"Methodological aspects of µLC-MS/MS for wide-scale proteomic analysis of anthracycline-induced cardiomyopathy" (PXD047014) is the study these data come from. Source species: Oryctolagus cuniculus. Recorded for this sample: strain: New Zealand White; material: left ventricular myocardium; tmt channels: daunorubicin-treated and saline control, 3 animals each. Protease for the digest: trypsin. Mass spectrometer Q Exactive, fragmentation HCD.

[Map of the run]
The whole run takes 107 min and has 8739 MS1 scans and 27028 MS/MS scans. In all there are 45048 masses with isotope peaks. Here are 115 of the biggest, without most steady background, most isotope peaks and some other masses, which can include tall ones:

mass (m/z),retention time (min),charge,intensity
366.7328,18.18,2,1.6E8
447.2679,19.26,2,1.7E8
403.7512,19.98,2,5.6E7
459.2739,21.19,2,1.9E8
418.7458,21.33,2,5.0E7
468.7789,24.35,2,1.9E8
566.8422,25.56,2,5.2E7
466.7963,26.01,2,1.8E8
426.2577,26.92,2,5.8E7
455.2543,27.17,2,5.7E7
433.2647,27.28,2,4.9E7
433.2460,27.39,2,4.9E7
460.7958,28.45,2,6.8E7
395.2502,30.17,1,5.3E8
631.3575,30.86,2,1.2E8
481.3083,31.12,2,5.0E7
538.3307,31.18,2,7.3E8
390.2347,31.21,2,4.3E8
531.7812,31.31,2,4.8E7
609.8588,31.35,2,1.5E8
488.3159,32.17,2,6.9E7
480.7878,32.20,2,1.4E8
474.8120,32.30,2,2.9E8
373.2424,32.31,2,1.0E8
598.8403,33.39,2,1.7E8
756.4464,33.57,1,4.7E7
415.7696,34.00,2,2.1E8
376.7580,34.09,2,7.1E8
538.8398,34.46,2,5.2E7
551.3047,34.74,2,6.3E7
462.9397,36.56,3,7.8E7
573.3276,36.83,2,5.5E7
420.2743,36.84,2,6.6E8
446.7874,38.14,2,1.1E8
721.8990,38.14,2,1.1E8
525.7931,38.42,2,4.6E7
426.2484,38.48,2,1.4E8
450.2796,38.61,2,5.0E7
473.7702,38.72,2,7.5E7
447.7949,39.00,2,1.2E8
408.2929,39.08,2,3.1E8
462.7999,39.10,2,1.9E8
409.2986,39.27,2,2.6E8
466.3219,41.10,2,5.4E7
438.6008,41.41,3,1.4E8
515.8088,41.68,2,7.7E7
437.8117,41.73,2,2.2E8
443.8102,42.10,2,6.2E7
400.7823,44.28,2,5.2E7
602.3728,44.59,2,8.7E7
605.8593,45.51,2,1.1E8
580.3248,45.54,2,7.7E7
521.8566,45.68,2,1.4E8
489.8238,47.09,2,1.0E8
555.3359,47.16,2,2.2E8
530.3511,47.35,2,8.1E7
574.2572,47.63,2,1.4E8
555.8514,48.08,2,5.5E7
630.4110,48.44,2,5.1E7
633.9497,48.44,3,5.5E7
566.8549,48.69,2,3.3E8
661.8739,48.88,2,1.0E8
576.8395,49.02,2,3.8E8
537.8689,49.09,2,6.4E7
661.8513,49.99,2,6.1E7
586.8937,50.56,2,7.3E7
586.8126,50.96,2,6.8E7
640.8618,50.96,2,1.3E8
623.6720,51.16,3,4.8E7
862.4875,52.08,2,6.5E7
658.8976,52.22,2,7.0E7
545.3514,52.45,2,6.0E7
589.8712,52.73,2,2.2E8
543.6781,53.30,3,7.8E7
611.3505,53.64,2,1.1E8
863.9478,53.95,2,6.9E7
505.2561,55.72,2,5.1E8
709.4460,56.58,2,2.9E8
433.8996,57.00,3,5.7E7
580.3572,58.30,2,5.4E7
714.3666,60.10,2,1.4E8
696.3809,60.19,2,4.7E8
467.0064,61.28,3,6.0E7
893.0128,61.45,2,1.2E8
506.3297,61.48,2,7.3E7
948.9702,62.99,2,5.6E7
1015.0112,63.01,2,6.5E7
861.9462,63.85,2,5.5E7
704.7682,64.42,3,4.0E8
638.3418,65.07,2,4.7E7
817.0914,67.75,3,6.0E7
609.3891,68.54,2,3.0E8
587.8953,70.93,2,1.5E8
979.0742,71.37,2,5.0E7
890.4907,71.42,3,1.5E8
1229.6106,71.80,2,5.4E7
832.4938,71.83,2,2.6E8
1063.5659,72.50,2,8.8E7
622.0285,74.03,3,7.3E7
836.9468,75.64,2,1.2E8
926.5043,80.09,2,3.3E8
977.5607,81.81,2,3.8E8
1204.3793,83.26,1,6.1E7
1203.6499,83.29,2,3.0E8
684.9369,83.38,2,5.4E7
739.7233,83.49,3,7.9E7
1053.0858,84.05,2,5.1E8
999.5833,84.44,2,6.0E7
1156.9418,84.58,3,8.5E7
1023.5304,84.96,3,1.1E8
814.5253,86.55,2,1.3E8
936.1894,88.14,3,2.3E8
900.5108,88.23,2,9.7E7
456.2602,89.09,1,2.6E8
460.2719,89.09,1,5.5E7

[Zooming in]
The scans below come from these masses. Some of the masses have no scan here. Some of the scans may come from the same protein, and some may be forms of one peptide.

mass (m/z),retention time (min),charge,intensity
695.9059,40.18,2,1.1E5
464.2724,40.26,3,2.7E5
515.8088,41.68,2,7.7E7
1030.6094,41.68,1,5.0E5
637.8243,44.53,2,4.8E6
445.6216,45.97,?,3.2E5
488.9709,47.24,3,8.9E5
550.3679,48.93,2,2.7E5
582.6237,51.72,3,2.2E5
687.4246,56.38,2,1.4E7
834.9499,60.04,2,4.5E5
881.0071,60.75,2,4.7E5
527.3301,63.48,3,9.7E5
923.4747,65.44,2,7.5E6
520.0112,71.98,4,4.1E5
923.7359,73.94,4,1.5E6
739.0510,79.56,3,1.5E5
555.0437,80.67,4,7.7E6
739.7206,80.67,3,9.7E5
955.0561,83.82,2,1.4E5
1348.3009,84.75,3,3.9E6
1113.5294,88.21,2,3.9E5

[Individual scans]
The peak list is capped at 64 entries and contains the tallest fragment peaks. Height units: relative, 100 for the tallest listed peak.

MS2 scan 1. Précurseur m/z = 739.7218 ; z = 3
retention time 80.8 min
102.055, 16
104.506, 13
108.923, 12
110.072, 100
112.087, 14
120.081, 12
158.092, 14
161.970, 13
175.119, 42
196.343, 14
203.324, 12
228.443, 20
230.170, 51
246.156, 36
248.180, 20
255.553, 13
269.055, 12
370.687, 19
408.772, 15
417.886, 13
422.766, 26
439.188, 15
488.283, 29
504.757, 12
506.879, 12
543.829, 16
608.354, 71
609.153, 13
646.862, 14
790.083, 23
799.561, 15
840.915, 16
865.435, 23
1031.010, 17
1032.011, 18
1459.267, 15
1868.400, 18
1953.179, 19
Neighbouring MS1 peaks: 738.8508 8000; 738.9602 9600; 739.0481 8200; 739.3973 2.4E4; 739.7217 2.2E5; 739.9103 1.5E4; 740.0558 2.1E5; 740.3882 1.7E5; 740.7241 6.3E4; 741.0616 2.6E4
Ions assigned: E immonium at 102.055, H immonium at 110.072, R-17 immonium at 112.087, y1-17 at 158.092, y1 at 175.119, cleaved tag at 230.170, y2 at 246.156, y6^2 at 370.687, b3^2 at 422.766, y4 at 488.283, b5^2 at 543.829, b6^2 at 608.354, b10^2 at 865.435
Best candidate: [TMT6plex]-K[TMT6plex]QELEEIC[Methylthio]HDLEAR (confidence 0.99)
Protein: Myosin-9 (MYH9, G1SL68)

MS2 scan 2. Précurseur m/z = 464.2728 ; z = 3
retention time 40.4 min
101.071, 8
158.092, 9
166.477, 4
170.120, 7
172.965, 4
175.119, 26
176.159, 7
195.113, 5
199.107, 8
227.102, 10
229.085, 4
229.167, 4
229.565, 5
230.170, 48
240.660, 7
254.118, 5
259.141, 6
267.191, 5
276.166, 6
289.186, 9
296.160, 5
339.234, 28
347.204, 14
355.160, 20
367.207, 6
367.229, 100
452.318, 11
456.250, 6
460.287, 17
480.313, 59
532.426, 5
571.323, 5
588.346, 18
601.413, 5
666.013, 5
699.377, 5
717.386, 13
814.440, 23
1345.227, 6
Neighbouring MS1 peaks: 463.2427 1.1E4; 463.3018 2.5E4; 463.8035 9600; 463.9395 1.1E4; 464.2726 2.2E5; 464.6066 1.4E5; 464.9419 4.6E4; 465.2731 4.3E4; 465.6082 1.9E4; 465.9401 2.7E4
Ions assigned: Q immonium at 101.071, y1-17 at 158.092, y1 at 175.119, int(PP) at 195.113, int(PE-28) at 199.107, int(PE) at 227.102, cleaved tag at 230.170, b2^2 at 240.660, y2-17 at 259.141, y2 at 276.166, b3^2 at 289.186, a1 at 339.234, y3 at 347.204, int(PEQ) at 355.160, b1 at 367.229, a2 at 452.318, y8^2 at 456.250, y4 at 460.287, b2 at 480.313, y5-17 at 571.323, y5 at 588.346, y6-18 at 699.377, y6 at 717.386, y7 at 814.440
Best candidate: [TMT6plex]-HLPPEQLATR (confidence 0.99)
Protein: Succinate dehydrogenase [ubiquinone] flavoprotein subunit, mitochondrial (SDHA, G1U7G6)

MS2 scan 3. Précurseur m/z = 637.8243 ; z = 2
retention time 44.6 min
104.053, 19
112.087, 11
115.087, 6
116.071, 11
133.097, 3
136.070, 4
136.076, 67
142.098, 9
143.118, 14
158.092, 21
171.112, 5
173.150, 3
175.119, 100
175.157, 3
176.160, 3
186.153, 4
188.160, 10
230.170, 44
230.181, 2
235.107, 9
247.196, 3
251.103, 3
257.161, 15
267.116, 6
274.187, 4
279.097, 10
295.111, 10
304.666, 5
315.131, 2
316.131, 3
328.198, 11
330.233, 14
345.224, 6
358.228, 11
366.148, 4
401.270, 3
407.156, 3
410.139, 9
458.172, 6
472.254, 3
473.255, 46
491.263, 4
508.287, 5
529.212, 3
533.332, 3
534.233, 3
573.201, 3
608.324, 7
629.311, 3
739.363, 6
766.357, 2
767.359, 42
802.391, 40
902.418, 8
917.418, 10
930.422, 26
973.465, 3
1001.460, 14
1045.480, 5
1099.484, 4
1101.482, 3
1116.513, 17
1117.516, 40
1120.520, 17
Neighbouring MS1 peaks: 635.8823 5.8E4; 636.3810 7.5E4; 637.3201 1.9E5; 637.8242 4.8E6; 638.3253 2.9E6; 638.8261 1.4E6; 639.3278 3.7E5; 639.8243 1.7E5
Ions assigned: M immonium at 104.053, R-17 immonium at 112.087, Y immonium at 136.076, int(AV-28) at 143.118, y1-17 at 158.092, int(AV) at 171.112, y1 at 175.119, cleaved tag at 230.170, int(YA) at 235.107, int(DY-28) at 251.103, y2-17 at 257.161, int(YM-28) at 267.116, y2 at 274.187, int(DY) at 279.097, int(YM) at 295.111, y3-17 at 328.198, a1 at 330.233, y3 at 345.224, b1 at 358.228, int(MYA) at 366.148, int(DYM) at 410.139, int(YMY) at 458.172, b2 at 473.255, y4-17 at 491.263, y4 at 508.287, int(YMYA) at 529.212, int(DYMY) at 573.201, a3 at 608.324, parent-17^2 at 629.311, a4 at 739.363, b4 at 767.359, y6 at 802.391, y7 at 917.418, b5 at 930.422, a6 at 973.465, b6 at 1001.460
Best candidate: [TMT6plex]-QDYMYAVR (confidence 0.99)
Protein: NADH dehydrogenase [ubiquinone] 1 subunit C2 (ALG8, G1SEF1)

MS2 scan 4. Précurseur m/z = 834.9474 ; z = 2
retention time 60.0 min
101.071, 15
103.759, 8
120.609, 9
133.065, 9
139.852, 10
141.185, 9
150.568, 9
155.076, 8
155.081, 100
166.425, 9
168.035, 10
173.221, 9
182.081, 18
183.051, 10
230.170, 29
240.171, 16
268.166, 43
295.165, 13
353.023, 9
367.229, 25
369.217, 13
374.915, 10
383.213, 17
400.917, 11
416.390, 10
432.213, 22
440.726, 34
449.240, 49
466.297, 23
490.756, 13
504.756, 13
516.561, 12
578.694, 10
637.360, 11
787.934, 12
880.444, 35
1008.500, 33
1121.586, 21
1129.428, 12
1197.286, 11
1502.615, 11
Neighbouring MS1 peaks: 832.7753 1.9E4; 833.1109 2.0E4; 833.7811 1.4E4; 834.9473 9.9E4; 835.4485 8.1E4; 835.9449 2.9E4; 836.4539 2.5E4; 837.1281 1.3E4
Ions assigned: Q immonium at 101.071, y1 at 182.081, cleaved tag at 230.170, int(PGL) at 268.166, y2 at 295.165, b1 at 367.229, b6-17^2 at 432.213, b6^2 at 440.726, y4 at 449.240, b2 at 466.297, b7^2 at 504.756, b4 at 637.360, b6 at 880.444, b7 at 1008.500, b8 at 1121.586
Best candidate: [TMT6plex]-HVNGQDQIVPGLY (confidence 0.99)
Protein: Succinate dehydrogenase [ubiquinone] flavoprotein subunit, mitochondrial (SDHA, G1U7G6)

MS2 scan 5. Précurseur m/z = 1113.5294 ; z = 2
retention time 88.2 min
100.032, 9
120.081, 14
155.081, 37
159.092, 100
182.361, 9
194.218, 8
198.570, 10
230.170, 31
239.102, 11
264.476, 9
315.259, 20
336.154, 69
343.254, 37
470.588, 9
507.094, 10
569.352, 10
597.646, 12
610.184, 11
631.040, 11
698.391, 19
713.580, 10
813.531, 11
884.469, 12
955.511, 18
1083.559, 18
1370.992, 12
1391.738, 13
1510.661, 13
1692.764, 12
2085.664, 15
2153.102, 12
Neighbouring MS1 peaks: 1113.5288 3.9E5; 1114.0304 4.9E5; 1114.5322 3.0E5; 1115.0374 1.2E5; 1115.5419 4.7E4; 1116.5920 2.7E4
Ions assigned: F immonium at 120.081, int(PG) at 155.081, W immonium at 159.092, cleaved tag at 230.170, y2 at 239.102, a1 at 315.259, y3 at 336.154, b1 at 343.254, b3 at 569.352, b4 at 698.391, b5 at 884.469, b6 at 955.511, b7 at 1083.559, y13-18 at 1510.661
Best candidate: [TMT6plex]-LPEEWAQWFGGSSWPGY (confidence 0.99)
Protein: Heat shock protein beta-1 (HSPB1, G1T3V2)

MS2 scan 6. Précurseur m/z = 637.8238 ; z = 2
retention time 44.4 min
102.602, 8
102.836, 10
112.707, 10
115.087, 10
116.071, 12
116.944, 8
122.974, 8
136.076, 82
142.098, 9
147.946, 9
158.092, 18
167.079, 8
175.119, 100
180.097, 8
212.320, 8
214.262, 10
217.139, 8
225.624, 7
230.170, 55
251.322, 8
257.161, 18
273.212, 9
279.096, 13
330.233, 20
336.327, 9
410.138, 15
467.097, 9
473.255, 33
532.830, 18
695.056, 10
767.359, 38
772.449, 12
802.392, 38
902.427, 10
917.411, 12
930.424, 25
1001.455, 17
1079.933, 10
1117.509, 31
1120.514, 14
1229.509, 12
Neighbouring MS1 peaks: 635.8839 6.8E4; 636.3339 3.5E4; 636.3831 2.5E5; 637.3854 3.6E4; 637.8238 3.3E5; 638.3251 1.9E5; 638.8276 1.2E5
The same precursor as scan 3 and at about the same time. Shared peaks include that scan's b2, b4, b5, b6, y1, y6 and y7.
Ions assigned: Y immonium at 136.076, y1-17 at 158.092, y1 at 175.119, cleaved tag at 230.170, y2-17 at 257.161, int(DY) at 279.096, a1 at 330.233, int(DYM) at 410.138, b2 at 473.255, b4 at 767.359, y6 at 802.392, a5 at 902.427, y7 at 917.411, b5 at 930.424, b6 at 1001.455
Best candidate: [TMT6plex]-QDYMYAVR (confidence 0.99)
Protein: NADH dehydrogenase [ubiquinone] 1 subunit C2 (ALG8, G1SEF1)

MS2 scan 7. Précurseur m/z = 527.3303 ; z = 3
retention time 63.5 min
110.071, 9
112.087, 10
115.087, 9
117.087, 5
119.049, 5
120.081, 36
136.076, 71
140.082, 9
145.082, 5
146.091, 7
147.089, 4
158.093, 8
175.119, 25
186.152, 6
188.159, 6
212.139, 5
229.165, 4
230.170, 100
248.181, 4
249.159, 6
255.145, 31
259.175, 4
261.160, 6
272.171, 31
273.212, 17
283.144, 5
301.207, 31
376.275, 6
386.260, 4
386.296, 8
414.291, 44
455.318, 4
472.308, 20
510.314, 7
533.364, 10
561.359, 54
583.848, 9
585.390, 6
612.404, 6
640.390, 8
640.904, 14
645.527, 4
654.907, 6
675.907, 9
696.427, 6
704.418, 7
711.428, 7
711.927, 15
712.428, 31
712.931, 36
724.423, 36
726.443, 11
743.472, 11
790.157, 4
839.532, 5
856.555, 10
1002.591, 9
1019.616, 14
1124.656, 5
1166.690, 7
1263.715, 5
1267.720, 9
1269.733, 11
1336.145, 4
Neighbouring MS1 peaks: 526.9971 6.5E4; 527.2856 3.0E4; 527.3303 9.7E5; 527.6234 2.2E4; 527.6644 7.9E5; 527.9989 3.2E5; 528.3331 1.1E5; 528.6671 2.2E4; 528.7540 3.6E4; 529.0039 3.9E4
Ions assigned: R-17 immonium at 112.087, F immonium at 120.081, Y immonium at 136.076, y1-17 at 158.093, y1 at 175.119, cleaved tag at 230.170, y2-17 at 255.145, int(LF) at 261.160, y2 at 272.171, a1 at 273.212, b1 at 301.207, a2 at 386.296, b2 at 414.291, int(K[TMT6plex]P) at 455.318, int(NK[TMT6plex]) at 472.308, y6^2 at 510.314, a3 at 533.364, b3 at 561.359, y7^2 at 583.848, int(INK[TMT6plex]) at 585.390, y3-17 at 612.404, y8^2 at 640.390, b7^2 at 654.907, a4 at 696.427, b4 at 724.423, y4-17 at 726.443, y4 at 743.472, y5-17 at 839.532, y5 at 856.555, y6-17 at 1002.591, y6 at 1019.616, y7 at 1166.690
Best candidate: [TMT6plex]-ALFYINK[TMT6plex]PR (confidence 0.99)
Protein: Fetuin B (FETUB, G1SEK8)

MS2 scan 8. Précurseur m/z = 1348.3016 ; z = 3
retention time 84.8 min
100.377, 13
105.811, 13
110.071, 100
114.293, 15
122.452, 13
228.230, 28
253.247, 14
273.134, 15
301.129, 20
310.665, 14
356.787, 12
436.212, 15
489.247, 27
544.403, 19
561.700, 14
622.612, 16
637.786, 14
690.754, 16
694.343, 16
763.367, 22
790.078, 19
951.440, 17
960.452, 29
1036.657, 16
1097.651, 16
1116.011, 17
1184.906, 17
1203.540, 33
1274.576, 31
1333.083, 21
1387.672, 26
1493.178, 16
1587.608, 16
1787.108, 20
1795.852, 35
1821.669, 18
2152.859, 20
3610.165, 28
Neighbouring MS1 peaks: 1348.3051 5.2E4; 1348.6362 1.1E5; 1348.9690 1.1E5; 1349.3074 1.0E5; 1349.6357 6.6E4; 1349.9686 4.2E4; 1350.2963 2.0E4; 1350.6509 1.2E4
Ions assigned: H immonium at 110.071, int(HY-28) at 273.134, int(HY) at 301.129, b3 at 489.247, b15-18^2 at 951.440, b7 at 960.452, b9 at 1203.540, b10 at 1274.576, b11 at 1387.672, y16 at 1795.852
Best candidate: [TMT6plex]-GSDWLGDQDAIHYMTEQAPASVVELENYGMPFSR (confidence 0.60)
Protein: Succinate dehydrogenase [ubiquinone] flavoprotein subunit, mitochondrial (SDHA, G1U7G6), if the peptide is right

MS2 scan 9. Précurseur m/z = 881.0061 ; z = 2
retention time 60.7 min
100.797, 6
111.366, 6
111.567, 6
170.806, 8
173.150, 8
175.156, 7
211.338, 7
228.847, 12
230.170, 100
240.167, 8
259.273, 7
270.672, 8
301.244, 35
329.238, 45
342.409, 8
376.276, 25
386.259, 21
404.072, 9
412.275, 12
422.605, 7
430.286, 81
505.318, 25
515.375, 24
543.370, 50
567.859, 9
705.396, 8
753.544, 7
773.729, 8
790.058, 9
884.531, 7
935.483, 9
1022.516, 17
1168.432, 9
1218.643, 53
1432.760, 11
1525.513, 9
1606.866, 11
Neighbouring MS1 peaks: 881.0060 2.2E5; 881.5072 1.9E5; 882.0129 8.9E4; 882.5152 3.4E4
Ions assigned: cleaved tag at 230.170, a1 at 301.244, b1 at 329.238, y1 at 376.276, b2-18 at 412.275, b2 at 430.286, y2 at 505.318, a3 at 515.375, b3 at 543.370, y4 at 705.396, y6 at 935.483, y7 at 1022.516, y9 at 1218.643, y11 at 1432.760
Best candidate: [TMT6plex]-VTLPVSTEAEEK[TMT6plex] (confidence 0.99)
Protein: Xin actin binding repeat containing 2 (XIRP2, A0A5F9DJ01)

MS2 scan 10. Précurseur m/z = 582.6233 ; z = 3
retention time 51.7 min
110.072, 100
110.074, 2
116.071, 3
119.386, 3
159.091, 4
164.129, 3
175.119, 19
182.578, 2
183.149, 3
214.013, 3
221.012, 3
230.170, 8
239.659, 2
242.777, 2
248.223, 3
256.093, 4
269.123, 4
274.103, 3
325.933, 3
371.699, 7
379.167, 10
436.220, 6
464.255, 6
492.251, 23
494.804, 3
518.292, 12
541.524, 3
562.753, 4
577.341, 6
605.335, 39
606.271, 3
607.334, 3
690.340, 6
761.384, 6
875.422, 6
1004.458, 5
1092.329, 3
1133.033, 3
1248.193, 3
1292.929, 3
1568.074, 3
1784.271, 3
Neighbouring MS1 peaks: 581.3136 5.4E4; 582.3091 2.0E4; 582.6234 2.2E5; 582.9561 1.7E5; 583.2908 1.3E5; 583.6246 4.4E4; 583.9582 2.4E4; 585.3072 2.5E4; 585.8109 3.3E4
Ions assigned: H immonium at 110.072, y1 at 175.119, cleaved tag at 230.170, int(GDT-18) at 256.093, int(GDT) at 274.103, b4^2 at 371.699, b1 at 379.167, b5^2 at 436.220, a2 at 464.255, b2 at 492.251, y4 at 518.292, y10-17^2 at 562.753, a3 at 577.341, b3 at 605.335, b9-17^2 at 606.271, y6 at 690.340, y7 at 761.384, y8 at 875.422, y9 at 1004.458
Best candidate: [TMT6plex]-C[Methylthio]LLHENAGDTIER (confidence 0.99)
Protein: Xin actin binding repeat containing 2 (XIRP2, A0A5F9DJ01)

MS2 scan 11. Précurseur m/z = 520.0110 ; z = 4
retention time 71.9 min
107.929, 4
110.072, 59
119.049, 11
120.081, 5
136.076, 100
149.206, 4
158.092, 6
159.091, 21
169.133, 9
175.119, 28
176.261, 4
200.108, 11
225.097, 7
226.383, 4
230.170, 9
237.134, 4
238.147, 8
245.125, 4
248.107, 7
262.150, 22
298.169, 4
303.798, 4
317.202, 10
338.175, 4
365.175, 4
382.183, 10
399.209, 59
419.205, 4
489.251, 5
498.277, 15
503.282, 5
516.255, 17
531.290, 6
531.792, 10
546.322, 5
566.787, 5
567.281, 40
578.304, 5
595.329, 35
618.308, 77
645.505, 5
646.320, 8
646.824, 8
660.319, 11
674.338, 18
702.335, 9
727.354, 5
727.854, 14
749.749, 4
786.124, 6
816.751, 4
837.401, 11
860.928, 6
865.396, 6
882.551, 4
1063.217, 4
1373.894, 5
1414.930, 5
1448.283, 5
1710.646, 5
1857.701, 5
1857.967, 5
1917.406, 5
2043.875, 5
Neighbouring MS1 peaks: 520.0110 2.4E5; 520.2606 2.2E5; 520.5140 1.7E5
Ions assigned: H immonium at 110.072, F immonium at 120.081, Y immonium at 136.076, y1-17 at 158.092, W immonium at 159.091, y1 at 175.119, y3^2 at 200.108, int(HS) at 225.097, cleaved tag at 230.170, int(VH) at 237.134, y2-17 at 245.125, y2 at 262.150, y5^2 at 298.169, b1 at 317.202, y3-17 at 382.183, y3 at 399.209, int(FRD) at 419.205, y4 at 498.277, b2 at 503.282, int(DPFR) at 516.255, b7^2 at 567.281, y5-17 at 578.304, y5 at 595.329, b3 at 618.308, b8^2 at 660.319, int(PFRDW) at 702.335, int(PFRDWY) at 865.396
Best candidate: [TMT6plex]-SWDPFRDWYPVHSR (confidence 0.99)
Protein: Heat shock protein beta-1 (HSPB1, G1T3V2)

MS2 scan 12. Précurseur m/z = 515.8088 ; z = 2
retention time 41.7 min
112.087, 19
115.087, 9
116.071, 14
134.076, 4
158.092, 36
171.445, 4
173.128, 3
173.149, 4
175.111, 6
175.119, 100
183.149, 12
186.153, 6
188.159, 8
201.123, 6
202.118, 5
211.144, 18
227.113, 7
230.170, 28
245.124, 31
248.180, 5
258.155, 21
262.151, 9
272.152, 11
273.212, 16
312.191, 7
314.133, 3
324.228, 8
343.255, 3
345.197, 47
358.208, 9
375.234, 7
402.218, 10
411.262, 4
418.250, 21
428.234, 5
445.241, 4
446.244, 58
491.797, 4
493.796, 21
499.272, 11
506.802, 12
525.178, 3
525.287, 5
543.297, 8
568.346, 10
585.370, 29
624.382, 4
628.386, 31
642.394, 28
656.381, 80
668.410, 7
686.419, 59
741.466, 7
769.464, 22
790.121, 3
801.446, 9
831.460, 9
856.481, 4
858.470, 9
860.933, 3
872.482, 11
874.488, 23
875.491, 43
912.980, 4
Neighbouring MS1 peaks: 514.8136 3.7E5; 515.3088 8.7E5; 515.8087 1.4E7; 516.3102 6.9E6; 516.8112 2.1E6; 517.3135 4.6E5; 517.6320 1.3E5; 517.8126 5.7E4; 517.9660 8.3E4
Ions assigned: R-17 immonium at 112.087, y1-17 at 158.092, int(LS-28) at 173.128, y1 at 175.119, int(PL-28) at 183.149, int(LS) at 201.123, int(PL) at 211.144, cleaved tag at 230.170, y2-17 at 245.124, y2 at 262.151, int(TPL) at 312.191, int(PLL) at 324.228, b1 at 345.197, y3-17 at 358.208, y3 at 375.234, int(PLLS) at 411.262, a2 at 418.250, b2-18 at 428.234, b2 at 446.244, parent-18^2 at 506.802, b3-18 at 525.287, b3 at 543.297, y5-17 at 568.346, y5 at 585.370, a4 at 628.386, b4 at 656.381, y6-18 at 668.410, y6 at 686.419, a5 at 741.466, b5 at 769.464
Best candidate: [TMT6plex]-DTPLLSR (confidence 0.99)
Protein: Fetuin B (FETUB, G1SEK8)

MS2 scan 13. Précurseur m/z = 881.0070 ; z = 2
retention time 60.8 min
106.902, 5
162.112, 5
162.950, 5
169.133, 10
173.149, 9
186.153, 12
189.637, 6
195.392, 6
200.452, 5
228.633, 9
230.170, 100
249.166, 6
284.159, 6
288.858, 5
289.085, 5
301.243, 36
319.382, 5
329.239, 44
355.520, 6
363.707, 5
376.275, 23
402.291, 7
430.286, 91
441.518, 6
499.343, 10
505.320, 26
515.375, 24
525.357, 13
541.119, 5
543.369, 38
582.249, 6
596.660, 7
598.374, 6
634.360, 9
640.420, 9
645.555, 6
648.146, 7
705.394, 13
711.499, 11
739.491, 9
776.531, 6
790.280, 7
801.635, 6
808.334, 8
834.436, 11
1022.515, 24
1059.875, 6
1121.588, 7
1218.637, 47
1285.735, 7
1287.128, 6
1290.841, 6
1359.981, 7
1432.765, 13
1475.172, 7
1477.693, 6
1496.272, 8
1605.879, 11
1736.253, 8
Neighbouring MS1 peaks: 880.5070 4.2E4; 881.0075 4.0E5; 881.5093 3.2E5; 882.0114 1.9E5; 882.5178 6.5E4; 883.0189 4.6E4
The same precursor as scan 9 and at about the same time. The peaks in common include that scan's b2, b3, y1, y2, y4, y7, y9 and y11.
Ions assigned: cleaved tag at 230.170, int(PVS) at 284.159, a1 at 301.243, b1 at 329.239, y1 at 376.275, a2 at 402.291, b2 at 430.286, y2 at 505.320, a3 at 515.375, b3-18 at 525.357, b3 at 543.369, y3 at 634.360, b4 at 640.420, y4 at 705.394, a5 at 711.499, b5 at 739.491, y5 at 834.436, y7 at 1022.515, y8 at 1121.588, y9 at 1218.637, y11 at 1432.765
Best candidate: [TMT6plex]-VTLPVSTEAEEK[TMT6plex] (confidence 0.99)
Protein: Xin actin binding repeat containing 2 (XIRP2, A0A5F9DJ01)

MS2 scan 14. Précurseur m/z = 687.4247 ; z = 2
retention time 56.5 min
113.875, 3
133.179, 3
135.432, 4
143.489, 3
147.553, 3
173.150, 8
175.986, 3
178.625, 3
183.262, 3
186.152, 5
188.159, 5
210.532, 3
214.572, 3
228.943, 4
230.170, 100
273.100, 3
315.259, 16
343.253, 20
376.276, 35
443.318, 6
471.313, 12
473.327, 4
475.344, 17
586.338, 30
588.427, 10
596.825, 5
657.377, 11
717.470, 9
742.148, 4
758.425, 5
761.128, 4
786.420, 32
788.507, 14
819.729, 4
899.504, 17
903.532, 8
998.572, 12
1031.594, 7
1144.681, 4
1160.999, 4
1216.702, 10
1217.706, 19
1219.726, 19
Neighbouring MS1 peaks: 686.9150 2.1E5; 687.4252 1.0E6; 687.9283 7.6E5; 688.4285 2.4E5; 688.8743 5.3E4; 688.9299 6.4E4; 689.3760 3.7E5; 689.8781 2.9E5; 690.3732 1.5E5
Ions assigned: cleaved tag at 230.170, a1 at 315.259, b1 at 343.253, y1 at 376.276, a2 at 443.318, b2 at 471.313, y2 at 475.344, b3 at 586.338, y3 at 588.427, b4 at 657.377, y4 at 717.470, a5 at 758.425, b5 at 786.420, y5 at 788.507, b6 at 899.504, y6 at 903.532, b7 at 998.572, y7 at 1031.594
Best candidate: [TMT6plex]-LQDAEIVK[TMT6plex] (confidence 0.99)
Protein: Protein S100-A6 (S100A6, P30801)

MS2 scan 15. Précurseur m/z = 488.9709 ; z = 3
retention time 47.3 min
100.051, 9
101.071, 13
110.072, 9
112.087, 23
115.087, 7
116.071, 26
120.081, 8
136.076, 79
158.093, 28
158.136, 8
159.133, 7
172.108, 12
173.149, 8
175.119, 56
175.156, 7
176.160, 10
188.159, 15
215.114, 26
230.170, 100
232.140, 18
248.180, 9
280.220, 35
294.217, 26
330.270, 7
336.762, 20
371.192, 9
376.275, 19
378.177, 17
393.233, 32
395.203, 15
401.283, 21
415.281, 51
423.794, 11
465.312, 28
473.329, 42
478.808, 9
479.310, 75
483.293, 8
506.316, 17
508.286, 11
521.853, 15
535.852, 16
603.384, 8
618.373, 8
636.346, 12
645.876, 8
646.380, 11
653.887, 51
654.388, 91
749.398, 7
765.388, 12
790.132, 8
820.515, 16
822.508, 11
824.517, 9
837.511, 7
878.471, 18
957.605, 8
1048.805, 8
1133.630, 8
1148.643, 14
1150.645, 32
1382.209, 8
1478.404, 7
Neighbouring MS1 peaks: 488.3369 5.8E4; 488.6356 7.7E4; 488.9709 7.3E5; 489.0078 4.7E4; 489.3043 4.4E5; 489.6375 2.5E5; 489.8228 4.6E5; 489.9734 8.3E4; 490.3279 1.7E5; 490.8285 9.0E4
Ions assigned: Q immonium at 101.071, R-17 immonium at 112.087, Y immonium at 136.076, y1-17 at 158.093, y1 at 175.119, y2-17 at 215.114, cleaved tag at 230.170, y2 at 232.140, b1^2 at 294.217, int(LEQ) at 371.192, y3-17 at 378.177, y3 at 395.203, b3^2 at 415.281, b4^2 at 479.310, parent-17^3 at 483.293, y4 at 508.286, b5^2 at 535.852, y5 at 636.346, y6 at 765.388, y7 at 878.471, b4 at 957.605
Best candidate: [TMT6plex]-K[TMT6plex]LEQLYGR (confidence 0.99)
Protein: DCN1-like protein (DCUN1D2, A0A5F9DLE6)

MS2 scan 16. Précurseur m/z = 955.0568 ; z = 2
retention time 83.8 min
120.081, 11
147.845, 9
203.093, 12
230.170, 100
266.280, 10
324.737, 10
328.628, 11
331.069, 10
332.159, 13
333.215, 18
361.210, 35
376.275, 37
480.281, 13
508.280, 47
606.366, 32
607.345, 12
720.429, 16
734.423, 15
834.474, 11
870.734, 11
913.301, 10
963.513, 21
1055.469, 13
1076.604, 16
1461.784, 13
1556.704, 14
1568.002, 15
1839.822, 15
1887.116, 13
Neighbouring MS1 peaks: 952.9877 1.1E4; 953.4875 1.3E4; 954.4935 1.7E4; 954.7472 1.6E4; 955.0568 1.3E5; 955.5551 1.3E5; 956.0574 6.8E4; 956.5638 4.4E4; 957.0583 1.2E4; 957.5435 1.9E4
Ions assigned: F immonium at 120.081, cleaved tag at 230.170, a1 at 333.215, b1 at 361.210, y1 at 376.275, a2 at 480.281, b2 at 508.280, y3 at 606.366, b3 at 607.345, b4 at 720.429, y4 at 734.423, b5 at 834.474, b6 at 963.513, b7 at 1076.604
Best candidate: [TMT6plex]-MFVLNELVQTEK[TMT6plex] (confidence 0.90)
Protein: Kalirin (KALRN, G1SD86)

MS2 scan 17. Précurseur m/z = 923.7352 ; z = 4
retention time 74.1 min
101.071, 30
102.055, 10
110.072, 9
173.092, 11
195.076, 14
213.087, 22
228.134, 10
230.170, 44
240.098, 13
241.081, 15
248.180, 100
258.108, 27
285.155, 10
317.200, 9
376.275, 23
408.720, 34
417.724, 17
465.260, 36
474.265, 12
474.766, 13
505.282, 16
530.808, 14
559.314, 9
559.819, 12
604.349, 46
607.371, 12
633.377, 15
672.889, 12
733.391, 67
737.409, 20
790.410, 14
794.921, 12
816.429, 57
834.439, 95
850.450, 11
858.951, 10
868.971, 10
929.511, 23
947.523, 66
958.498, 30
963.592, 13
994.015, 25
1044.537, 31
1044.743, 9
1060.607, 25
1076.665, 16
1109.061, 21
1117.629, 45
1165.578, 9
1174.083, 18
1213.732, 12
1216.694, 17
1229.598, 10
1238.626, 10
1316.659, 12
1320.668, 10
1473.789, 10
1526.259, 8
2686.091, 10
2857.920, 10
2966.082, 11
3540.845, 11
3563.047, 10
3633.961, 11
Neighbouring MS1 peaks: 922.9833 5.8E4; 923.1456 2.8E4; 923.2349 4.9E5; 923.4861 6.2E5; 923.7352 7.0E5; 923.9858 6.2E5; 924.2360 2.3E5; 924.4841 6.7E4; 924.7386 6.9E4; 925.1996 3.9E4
Ions assigned: -
Best candidate: not identified

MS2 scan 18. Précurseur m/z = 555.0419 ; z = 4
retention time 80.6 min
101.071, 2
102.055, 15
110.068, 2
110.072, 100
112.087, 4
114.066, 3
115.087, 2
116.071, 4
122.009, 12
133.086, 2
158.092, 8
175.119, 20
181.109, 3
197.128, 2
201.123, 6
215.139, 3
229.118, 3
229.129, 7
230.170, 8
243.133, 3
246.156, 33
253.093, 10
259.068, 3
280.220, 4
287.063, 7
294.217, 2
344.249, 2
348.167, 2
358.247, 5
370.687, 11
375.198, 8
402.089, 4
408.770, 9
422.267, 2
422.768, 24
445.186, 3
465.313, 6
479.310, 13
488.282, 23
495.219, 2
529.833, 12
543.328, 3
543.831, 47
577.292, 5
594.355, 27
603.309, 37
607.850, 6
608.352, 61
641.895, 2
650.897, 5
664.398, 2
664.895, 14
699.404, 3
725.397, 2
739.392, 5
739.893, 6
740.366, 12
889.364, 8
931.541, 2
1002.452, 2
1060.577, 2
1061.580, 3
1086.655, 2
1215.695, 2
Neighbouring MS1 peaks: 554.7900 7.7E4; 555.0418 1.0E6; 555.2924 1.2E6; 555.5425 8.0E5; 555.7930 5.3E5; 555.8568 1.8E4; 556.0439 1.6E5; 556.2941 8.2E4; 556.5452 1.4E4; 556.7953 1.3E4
Same neutral mass as scan 1, in a different charge state and at about the same time. Recurring here: scan 1's b3^2, b5^2, b6^2, y1, y2, y4 and y6^2.
Ions assigned: Q immonium at 101.071, E immonium at 102.055, H immonium at 110.072, R-17 immonium at 112.087, y1-17 at 158.092, y1 at 175.119, int(DL-28) at 201.123, int(EL-28) at 215.139, int(DL) at 229.118, y2-17 at 229.129, cleaved tag at 230.170, int(EL) at 243.133, y2 at 246.156, int(HD) at 253.093, int(C[Methylthio]H-28) at 259.068, int(C[Methylthio]H) at 287.063, b1^2 at 294.217, b2^2 at 358.247, y6^2 at 370.687, y3 at 375.198, int(C[Methylthio]HD) at 402.089, b3^2 at 422.768, y7^2 at 445.186, b4^2 at 479.310, y4 at 488.282, int(HDLE) at 495.219, b5^2 at 543.831, b10^3 at 577.292, y5 at 603.309, b6^2 at 608.352, b7^2 at 664.895, b8^2 at 739.392, b8^2 isotope at 739.893, y6 at 740.366, y7 at 889.364, y8 at 1002.452, b5 at 1086.655, b6 at 1215.695
Best candidate: [TMT6plex]-K[TMT6plex]QELEEIC[Methylthio]HDLEAR (confidence 0.99)
Protein: Myosin-9 (MYH9, G1SL68)

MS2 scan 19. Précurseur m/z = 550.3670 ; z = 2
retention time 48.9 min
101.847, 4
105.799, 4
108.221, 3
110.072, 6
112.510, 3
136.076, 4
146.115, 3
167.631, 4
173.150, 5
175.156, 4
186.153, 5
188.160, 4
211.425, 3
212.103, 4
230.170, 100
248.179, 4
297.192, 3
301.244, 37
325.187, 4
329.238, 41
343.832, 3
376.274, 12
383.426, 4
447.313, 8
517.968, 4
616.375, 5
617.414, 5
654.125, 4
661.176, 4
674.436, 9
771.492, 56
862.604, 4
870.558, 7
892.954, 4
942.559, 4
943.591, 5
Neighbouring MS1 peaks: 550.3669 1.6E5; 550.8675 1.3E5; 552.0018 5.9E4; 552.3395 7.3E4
Ions assigned: int(PGG) at 212.103, cleaved tag at 230.170, a1 at 301.244, int(PGGL) at 325.187, b1 at 329.238, y1 at 376.274, y2 at 447.313, y4 at 617.414, y5 at 674.436, y6 at 771.492
Best candidate: [TMT6plex]-VPGGLAK[TMT6plex] (confidence 0.80)
Protein: Xin actin binding repeat containing 2 (XIRP2, A0A5F9DJ01), if the peptide is right

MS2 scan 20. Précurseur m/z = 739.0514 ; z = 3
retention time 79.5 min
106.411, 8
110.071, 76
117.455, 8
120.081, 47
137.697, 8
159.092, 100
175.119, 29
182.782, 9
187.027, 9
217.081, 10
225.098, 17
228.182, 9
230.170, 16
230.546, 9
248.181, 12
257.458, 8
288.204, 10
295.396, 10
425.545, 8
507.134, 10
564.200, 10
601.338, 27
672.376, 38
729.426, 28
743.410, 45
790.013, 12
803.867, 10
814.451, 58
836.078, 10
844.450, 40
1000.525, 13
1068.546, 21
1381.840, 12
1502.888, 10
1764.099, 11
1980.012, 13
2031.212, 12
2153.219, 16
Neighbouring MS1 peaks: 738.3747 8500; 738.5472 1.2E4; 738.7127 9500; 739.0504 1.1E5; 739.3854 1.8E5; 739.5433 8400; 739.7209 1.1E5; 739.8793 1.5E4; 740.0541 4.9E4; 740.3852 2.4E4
Ions assigned: H immonium at 110.071, F immonium at 120.081, W immonium at 159.092, y1 at 175.119, int(SH) at 225.098, cleaved tag at 230.170, y2 at 288.204, b3 at 601.338, b4 at 672.376, y7 at 729.426, b5 at 743.410, b6 at 814.451, y8 at 844.450, b7 at 1000.525, y10 at 1068.546
Best candidate: [TMT6plex]-ELEAAAWFSHDEVAAALR (confidence 0.99)
Protein: NAD(P)H pyrophosphatase NUDT13, mitochondrial (NUDT13, G1U131)

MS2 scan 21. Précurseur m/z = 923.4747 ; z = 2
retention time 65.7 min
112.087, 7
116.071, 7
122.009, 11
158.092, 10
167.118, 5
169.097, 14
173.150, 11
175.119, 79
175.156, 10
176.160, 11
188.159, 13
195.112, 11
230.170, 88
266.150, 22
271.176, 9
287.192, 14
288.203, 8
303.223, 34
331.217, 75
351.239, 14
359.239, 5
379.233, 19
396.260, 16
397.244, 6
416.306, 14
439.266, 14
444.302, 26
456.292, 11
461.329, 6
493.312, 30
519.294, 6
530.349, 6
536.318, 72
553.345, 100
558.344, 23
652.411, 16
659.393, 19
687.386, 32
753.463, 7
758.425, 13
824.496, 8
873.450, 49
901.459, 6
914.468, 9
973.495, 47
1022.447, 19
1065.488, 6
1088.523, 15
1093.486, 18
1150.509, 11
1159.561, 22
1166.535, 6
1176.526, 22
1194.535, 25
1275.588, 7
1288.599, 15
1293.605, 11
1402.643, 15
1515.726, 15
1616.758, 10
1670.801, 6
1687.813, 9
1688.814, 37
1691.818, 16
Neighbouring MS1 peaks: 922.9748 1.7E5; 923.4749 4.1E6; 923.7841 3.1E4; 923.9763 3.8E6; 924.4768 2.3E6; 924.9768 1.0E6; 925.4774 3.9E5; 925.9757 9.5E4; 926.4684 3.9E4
Ions assigned: R-17 immonium at 112.087, y1-17 at 158.092, int(PP-28) at 167.118, int(PA) at 169.097, y1 at 175.119, int(PP) at 195.112, cleaved tag at 230.170, int(PPA) at 266.150, y2-17 at 271.176, y2 at 288.203, a1 at 303.223, b1 at 331.217, y3 at 359.239, int(PPAI) at 379.233, a2 at 416.306, y4-17 at 439.266, b2 at 444.302, y4 at 456.292, a3 at 530.349, y5-17 at 536.318, y5 at 553.345, b3 at 558.344, y6 at 652.411, a4 at 659.393, b4 at 687.386, y7 at 753.463, b5 at 758.425, y8 at 824.496, b6 at 873.450, parent-18^2 at 914.468, y9 at 973.495, b7 at 1022.447, a8 at 1065.488, y10 at 1088.523, b8 at 1093.486, y11 at 1159.561, a9 at 1166.535, b9-18 at 1176.526, b9 at 1194.535, b10-18 at 1275.588, y12 at 1288.599, b10 at 1293.605, y13 at 1402.643, y14 at 1515.726
Best candidate: [TMT6plex]-TLNEADC[Methylthio]ATVPPAIR (confidence 0.99)
Protein: Succinate dehydrogenase [ubiquinone] flavoprotein subunit, mitochondrial (SDHA, G1U7G6)

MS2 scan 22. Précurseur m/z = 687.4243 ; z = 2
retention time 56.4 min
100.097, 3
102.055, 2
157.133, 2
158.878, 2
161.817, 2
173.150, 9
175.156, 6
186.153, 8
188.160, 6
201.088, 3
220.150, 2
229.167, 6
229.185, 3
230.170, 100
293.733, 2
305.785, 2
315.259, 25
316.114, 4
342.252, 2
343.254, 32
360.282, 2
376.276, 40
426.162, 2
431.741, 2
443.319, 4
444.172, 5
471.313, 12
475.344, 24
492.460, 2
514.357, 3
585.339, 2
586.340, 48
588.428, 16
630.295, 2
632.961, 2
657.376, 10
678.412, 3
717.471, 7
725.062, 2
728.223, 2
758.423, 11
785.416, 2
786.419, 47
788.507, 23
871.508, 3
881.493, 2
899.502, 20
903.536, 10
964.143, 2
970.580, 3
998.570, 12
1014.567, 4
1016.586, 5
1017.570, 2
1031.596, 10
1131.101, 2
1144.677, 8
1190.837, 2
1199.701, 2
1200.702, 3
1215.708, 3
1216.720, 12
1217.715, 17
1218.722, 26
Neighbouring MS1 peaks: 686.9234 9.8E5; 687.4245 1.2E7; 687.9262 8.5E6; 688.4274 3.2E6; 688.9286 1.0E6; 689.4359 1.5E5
The same precursor as scan 14 and at about the same time. Shared peaks include scan 14's b7, y1, y2, y3, y4, y5, y6 and y7.
Ions assigned: E immonium at 102.055, int(AE) at 201.088, cleaved tag at 230.170, a1 at 315.259, int(DAE) at 316.114, b1 at 343.254, y1 at 376.276, a2 at 443.319, int(QDAE) at 444.172, b2 at 471.313, y2 at 475.344, b3 at 586.340, y3 at 588.428, b4 at 657.376, parent-18^2 at 678.412, y4 at 717.471, a5 at 758.423, b5 at 786.419, y5 at 788.507, a6 at 871.508, b6-18 at 881.493, b6 at 899.502, y6 at 903.536, a7 at 970.580, b7 at 998.570, y7-17 at 1014.567, y7 at 1031.596
Best candidate: [TMT6plex]-LQDAEIVK[TMT6plex] (confidence 0.99)
Protein: Protein S100-A6 (S100A6, P30801)

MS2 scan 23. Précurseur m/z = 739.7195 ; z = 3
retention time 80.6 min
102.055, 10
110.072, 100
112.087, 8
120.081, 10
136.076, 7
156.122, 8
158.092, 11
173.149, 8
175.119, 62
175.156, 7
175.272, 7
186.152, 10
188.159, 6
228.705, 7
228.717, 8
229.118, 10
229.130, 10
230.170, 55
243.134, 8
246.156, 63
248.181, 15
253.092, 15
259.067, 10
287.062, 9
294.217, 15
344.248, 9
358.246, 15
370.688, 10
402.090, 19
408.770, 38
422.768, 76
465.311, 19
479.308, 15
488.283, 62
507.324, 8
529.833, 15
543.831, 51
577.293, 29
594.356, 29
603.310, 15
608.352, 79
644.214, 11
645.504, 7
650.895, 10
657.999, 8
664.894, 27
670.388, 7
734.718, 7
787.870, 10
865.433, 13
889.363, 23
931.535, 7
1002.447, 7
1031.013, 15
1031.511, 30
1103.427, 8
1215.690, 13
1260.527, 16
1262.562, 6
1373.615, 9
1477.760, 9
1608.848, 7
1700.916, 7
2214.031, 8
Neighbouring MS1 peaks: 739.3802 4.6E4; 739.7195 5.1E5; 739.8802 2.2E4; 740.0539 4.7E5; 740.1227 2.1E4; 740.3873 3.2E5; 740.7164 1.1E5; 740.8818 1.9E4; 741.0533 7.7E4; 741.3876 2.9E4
Same neutral mass as scan 18, in a different charge state and at about the same time. Recurring here: that scan's b7^2, y1, y2, y4, y5, y6^2, y7 and y8.
Ions assigned: E immonium at 102.055, H immonium at 110.072, R-17 immonium at 112.087, y1-17 at 158.092, y1 at 175.119, int(DL) at 229.118, y2-17 at 229.130, cleaved tag at 230.170, int(EL) at 243.134, y2 at 246.156, int(HD) at 253.092, int(C[Methylthio]H-28) at 259.067, int(C[Methylthio]H) at 287.062, b1^2 at 294.217, b2^2 at 358.246, y6^2 at 370.688, int(C[Methylthio]HD) at 402.090, b3^2 at 422.768, b4^2 at 479.308, y4 at 488.283, b5^2 at 543.831, y5 at 603.310, b6^2 at 608.352, b7^2 at 664.894, b10^2 at 865.433, y7 at 889.363, y8 at 1002.447, b6 at 1215.690, y10 at 1260.527, y11 at 1373.615
Best candidate: [TMT6plex]-K[TMT6plex]QELEEIC[Methylthio]HDLEAR (confidence 0.99)
Protein: Myosin-9 (MYH9, G1SL68)

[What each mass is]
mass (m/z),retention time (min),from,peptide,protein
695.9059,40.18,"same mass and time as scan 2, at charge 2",[TMT6plex]-HLPPEQLATR,SDHA
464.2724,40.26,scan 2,[TMT6plex]-HLPPEQLATR,SDHA
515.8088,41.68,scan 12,[TMT6plex]-DTPLLSR,FETUB
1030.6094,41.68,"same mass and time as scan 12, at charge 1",[TMT6plex]-DTPLLSR,FETUB
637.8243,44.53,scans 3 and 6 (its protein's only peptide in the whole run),[TMT6plex]-QDYMYAVR,ALG8 (rests on one peptide)
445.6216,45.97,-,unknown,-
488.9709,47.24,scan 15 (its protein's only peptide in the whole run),[TMT6plex]-K[TMT6plex]LEQLYGR,DCUN1D2 (rests on one peptide)
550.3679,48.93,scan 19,[TMT6plex]-VPGGLAK[TMT6plex] (uncertain),"XIRP2, if the peptide is right"
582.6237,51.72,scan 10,[TMT6plex]-C[Methylthio]LLHENAGDTIER,XIRP2
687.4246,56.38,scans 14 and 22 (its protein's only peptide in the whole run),[TMT6plex]-LQDAEIVK[TMT6plex],S100A6 (rests on one peptide)
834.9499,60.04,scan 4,[TMT6plex]-HVNGQDQIVPGLY,SDHA
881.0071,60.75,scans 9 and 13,[TMT6plex]-VTLPVSTEAEEK[TMT6plex],XIRP2
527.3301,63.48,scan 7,[TMT6plex]-ALFYINK[TMT6plex]PR,FETUB
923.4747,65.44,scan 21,[TMT6plex]-TLNEADC[Methylthio]ATVPPAIR,SDHA
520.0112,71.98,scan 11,[TMT6plex]-SWDPFRDWYPVHSR,HSPB1
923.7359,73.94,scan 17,unknown,-
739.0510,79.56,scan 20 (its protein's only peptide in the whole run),[TMT6plex]-ELEAAAWFSHDEVAAALR,NUDT13 (rests on one peptide)
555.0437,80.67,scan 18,[TMT6plex]-K[TMT6plex]QELEEIC[Methylthio]HDLEAR,MYH9
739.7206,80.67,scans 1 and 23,[TMT6plex]-K[TMT6plex]QELEEIC[Methylthio]HDLEAR,MYH9
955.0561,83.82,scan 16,[TMT6plex]-MFVLNELVQTEK[TMT6plex],KALRN
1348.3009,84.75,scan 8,[TMT6plex]-GSDWLGDQDAIHYMTEQAPASVVELENYGMPFSR (uncertain),"SDHA, if the peptide is right"
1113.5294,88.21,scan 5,[TMT6plex]-LPEEWAQWFGGSSWPGY,HSPB1

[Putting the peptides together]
- Scans 2, 4 and 21: 3 peptides of Succinate dehydrogenase [ubiquinone] flavoprotein subunit, mitochondrial (SDHA, G1U7G6). These scans cover residues 392-401, 446-458 and 670-684 of its 686 residues. Scan 8 may belong here too.
- Scans 5 and 11: 2 peptides of Heat shock protein beta-1 (HSPB1, G1T3V2). These scans cover residues 15-28 and 39-55 of its 204 residues.
- Scans 7 and 12: 2 peptides of Fetuin B (FETUB, G1SEK8). These scans cover residues 61-67 and 152-160 of its 417 residues.
- Scans 9, 10 and 13: 2 peptides of Xin actin binding repeat containing 2 (XIRP2, A0A5F9DJ01). These scans cover residues 1685-1697 and 2762-2773 of its 3529 residues. Scan 19 may belong here too.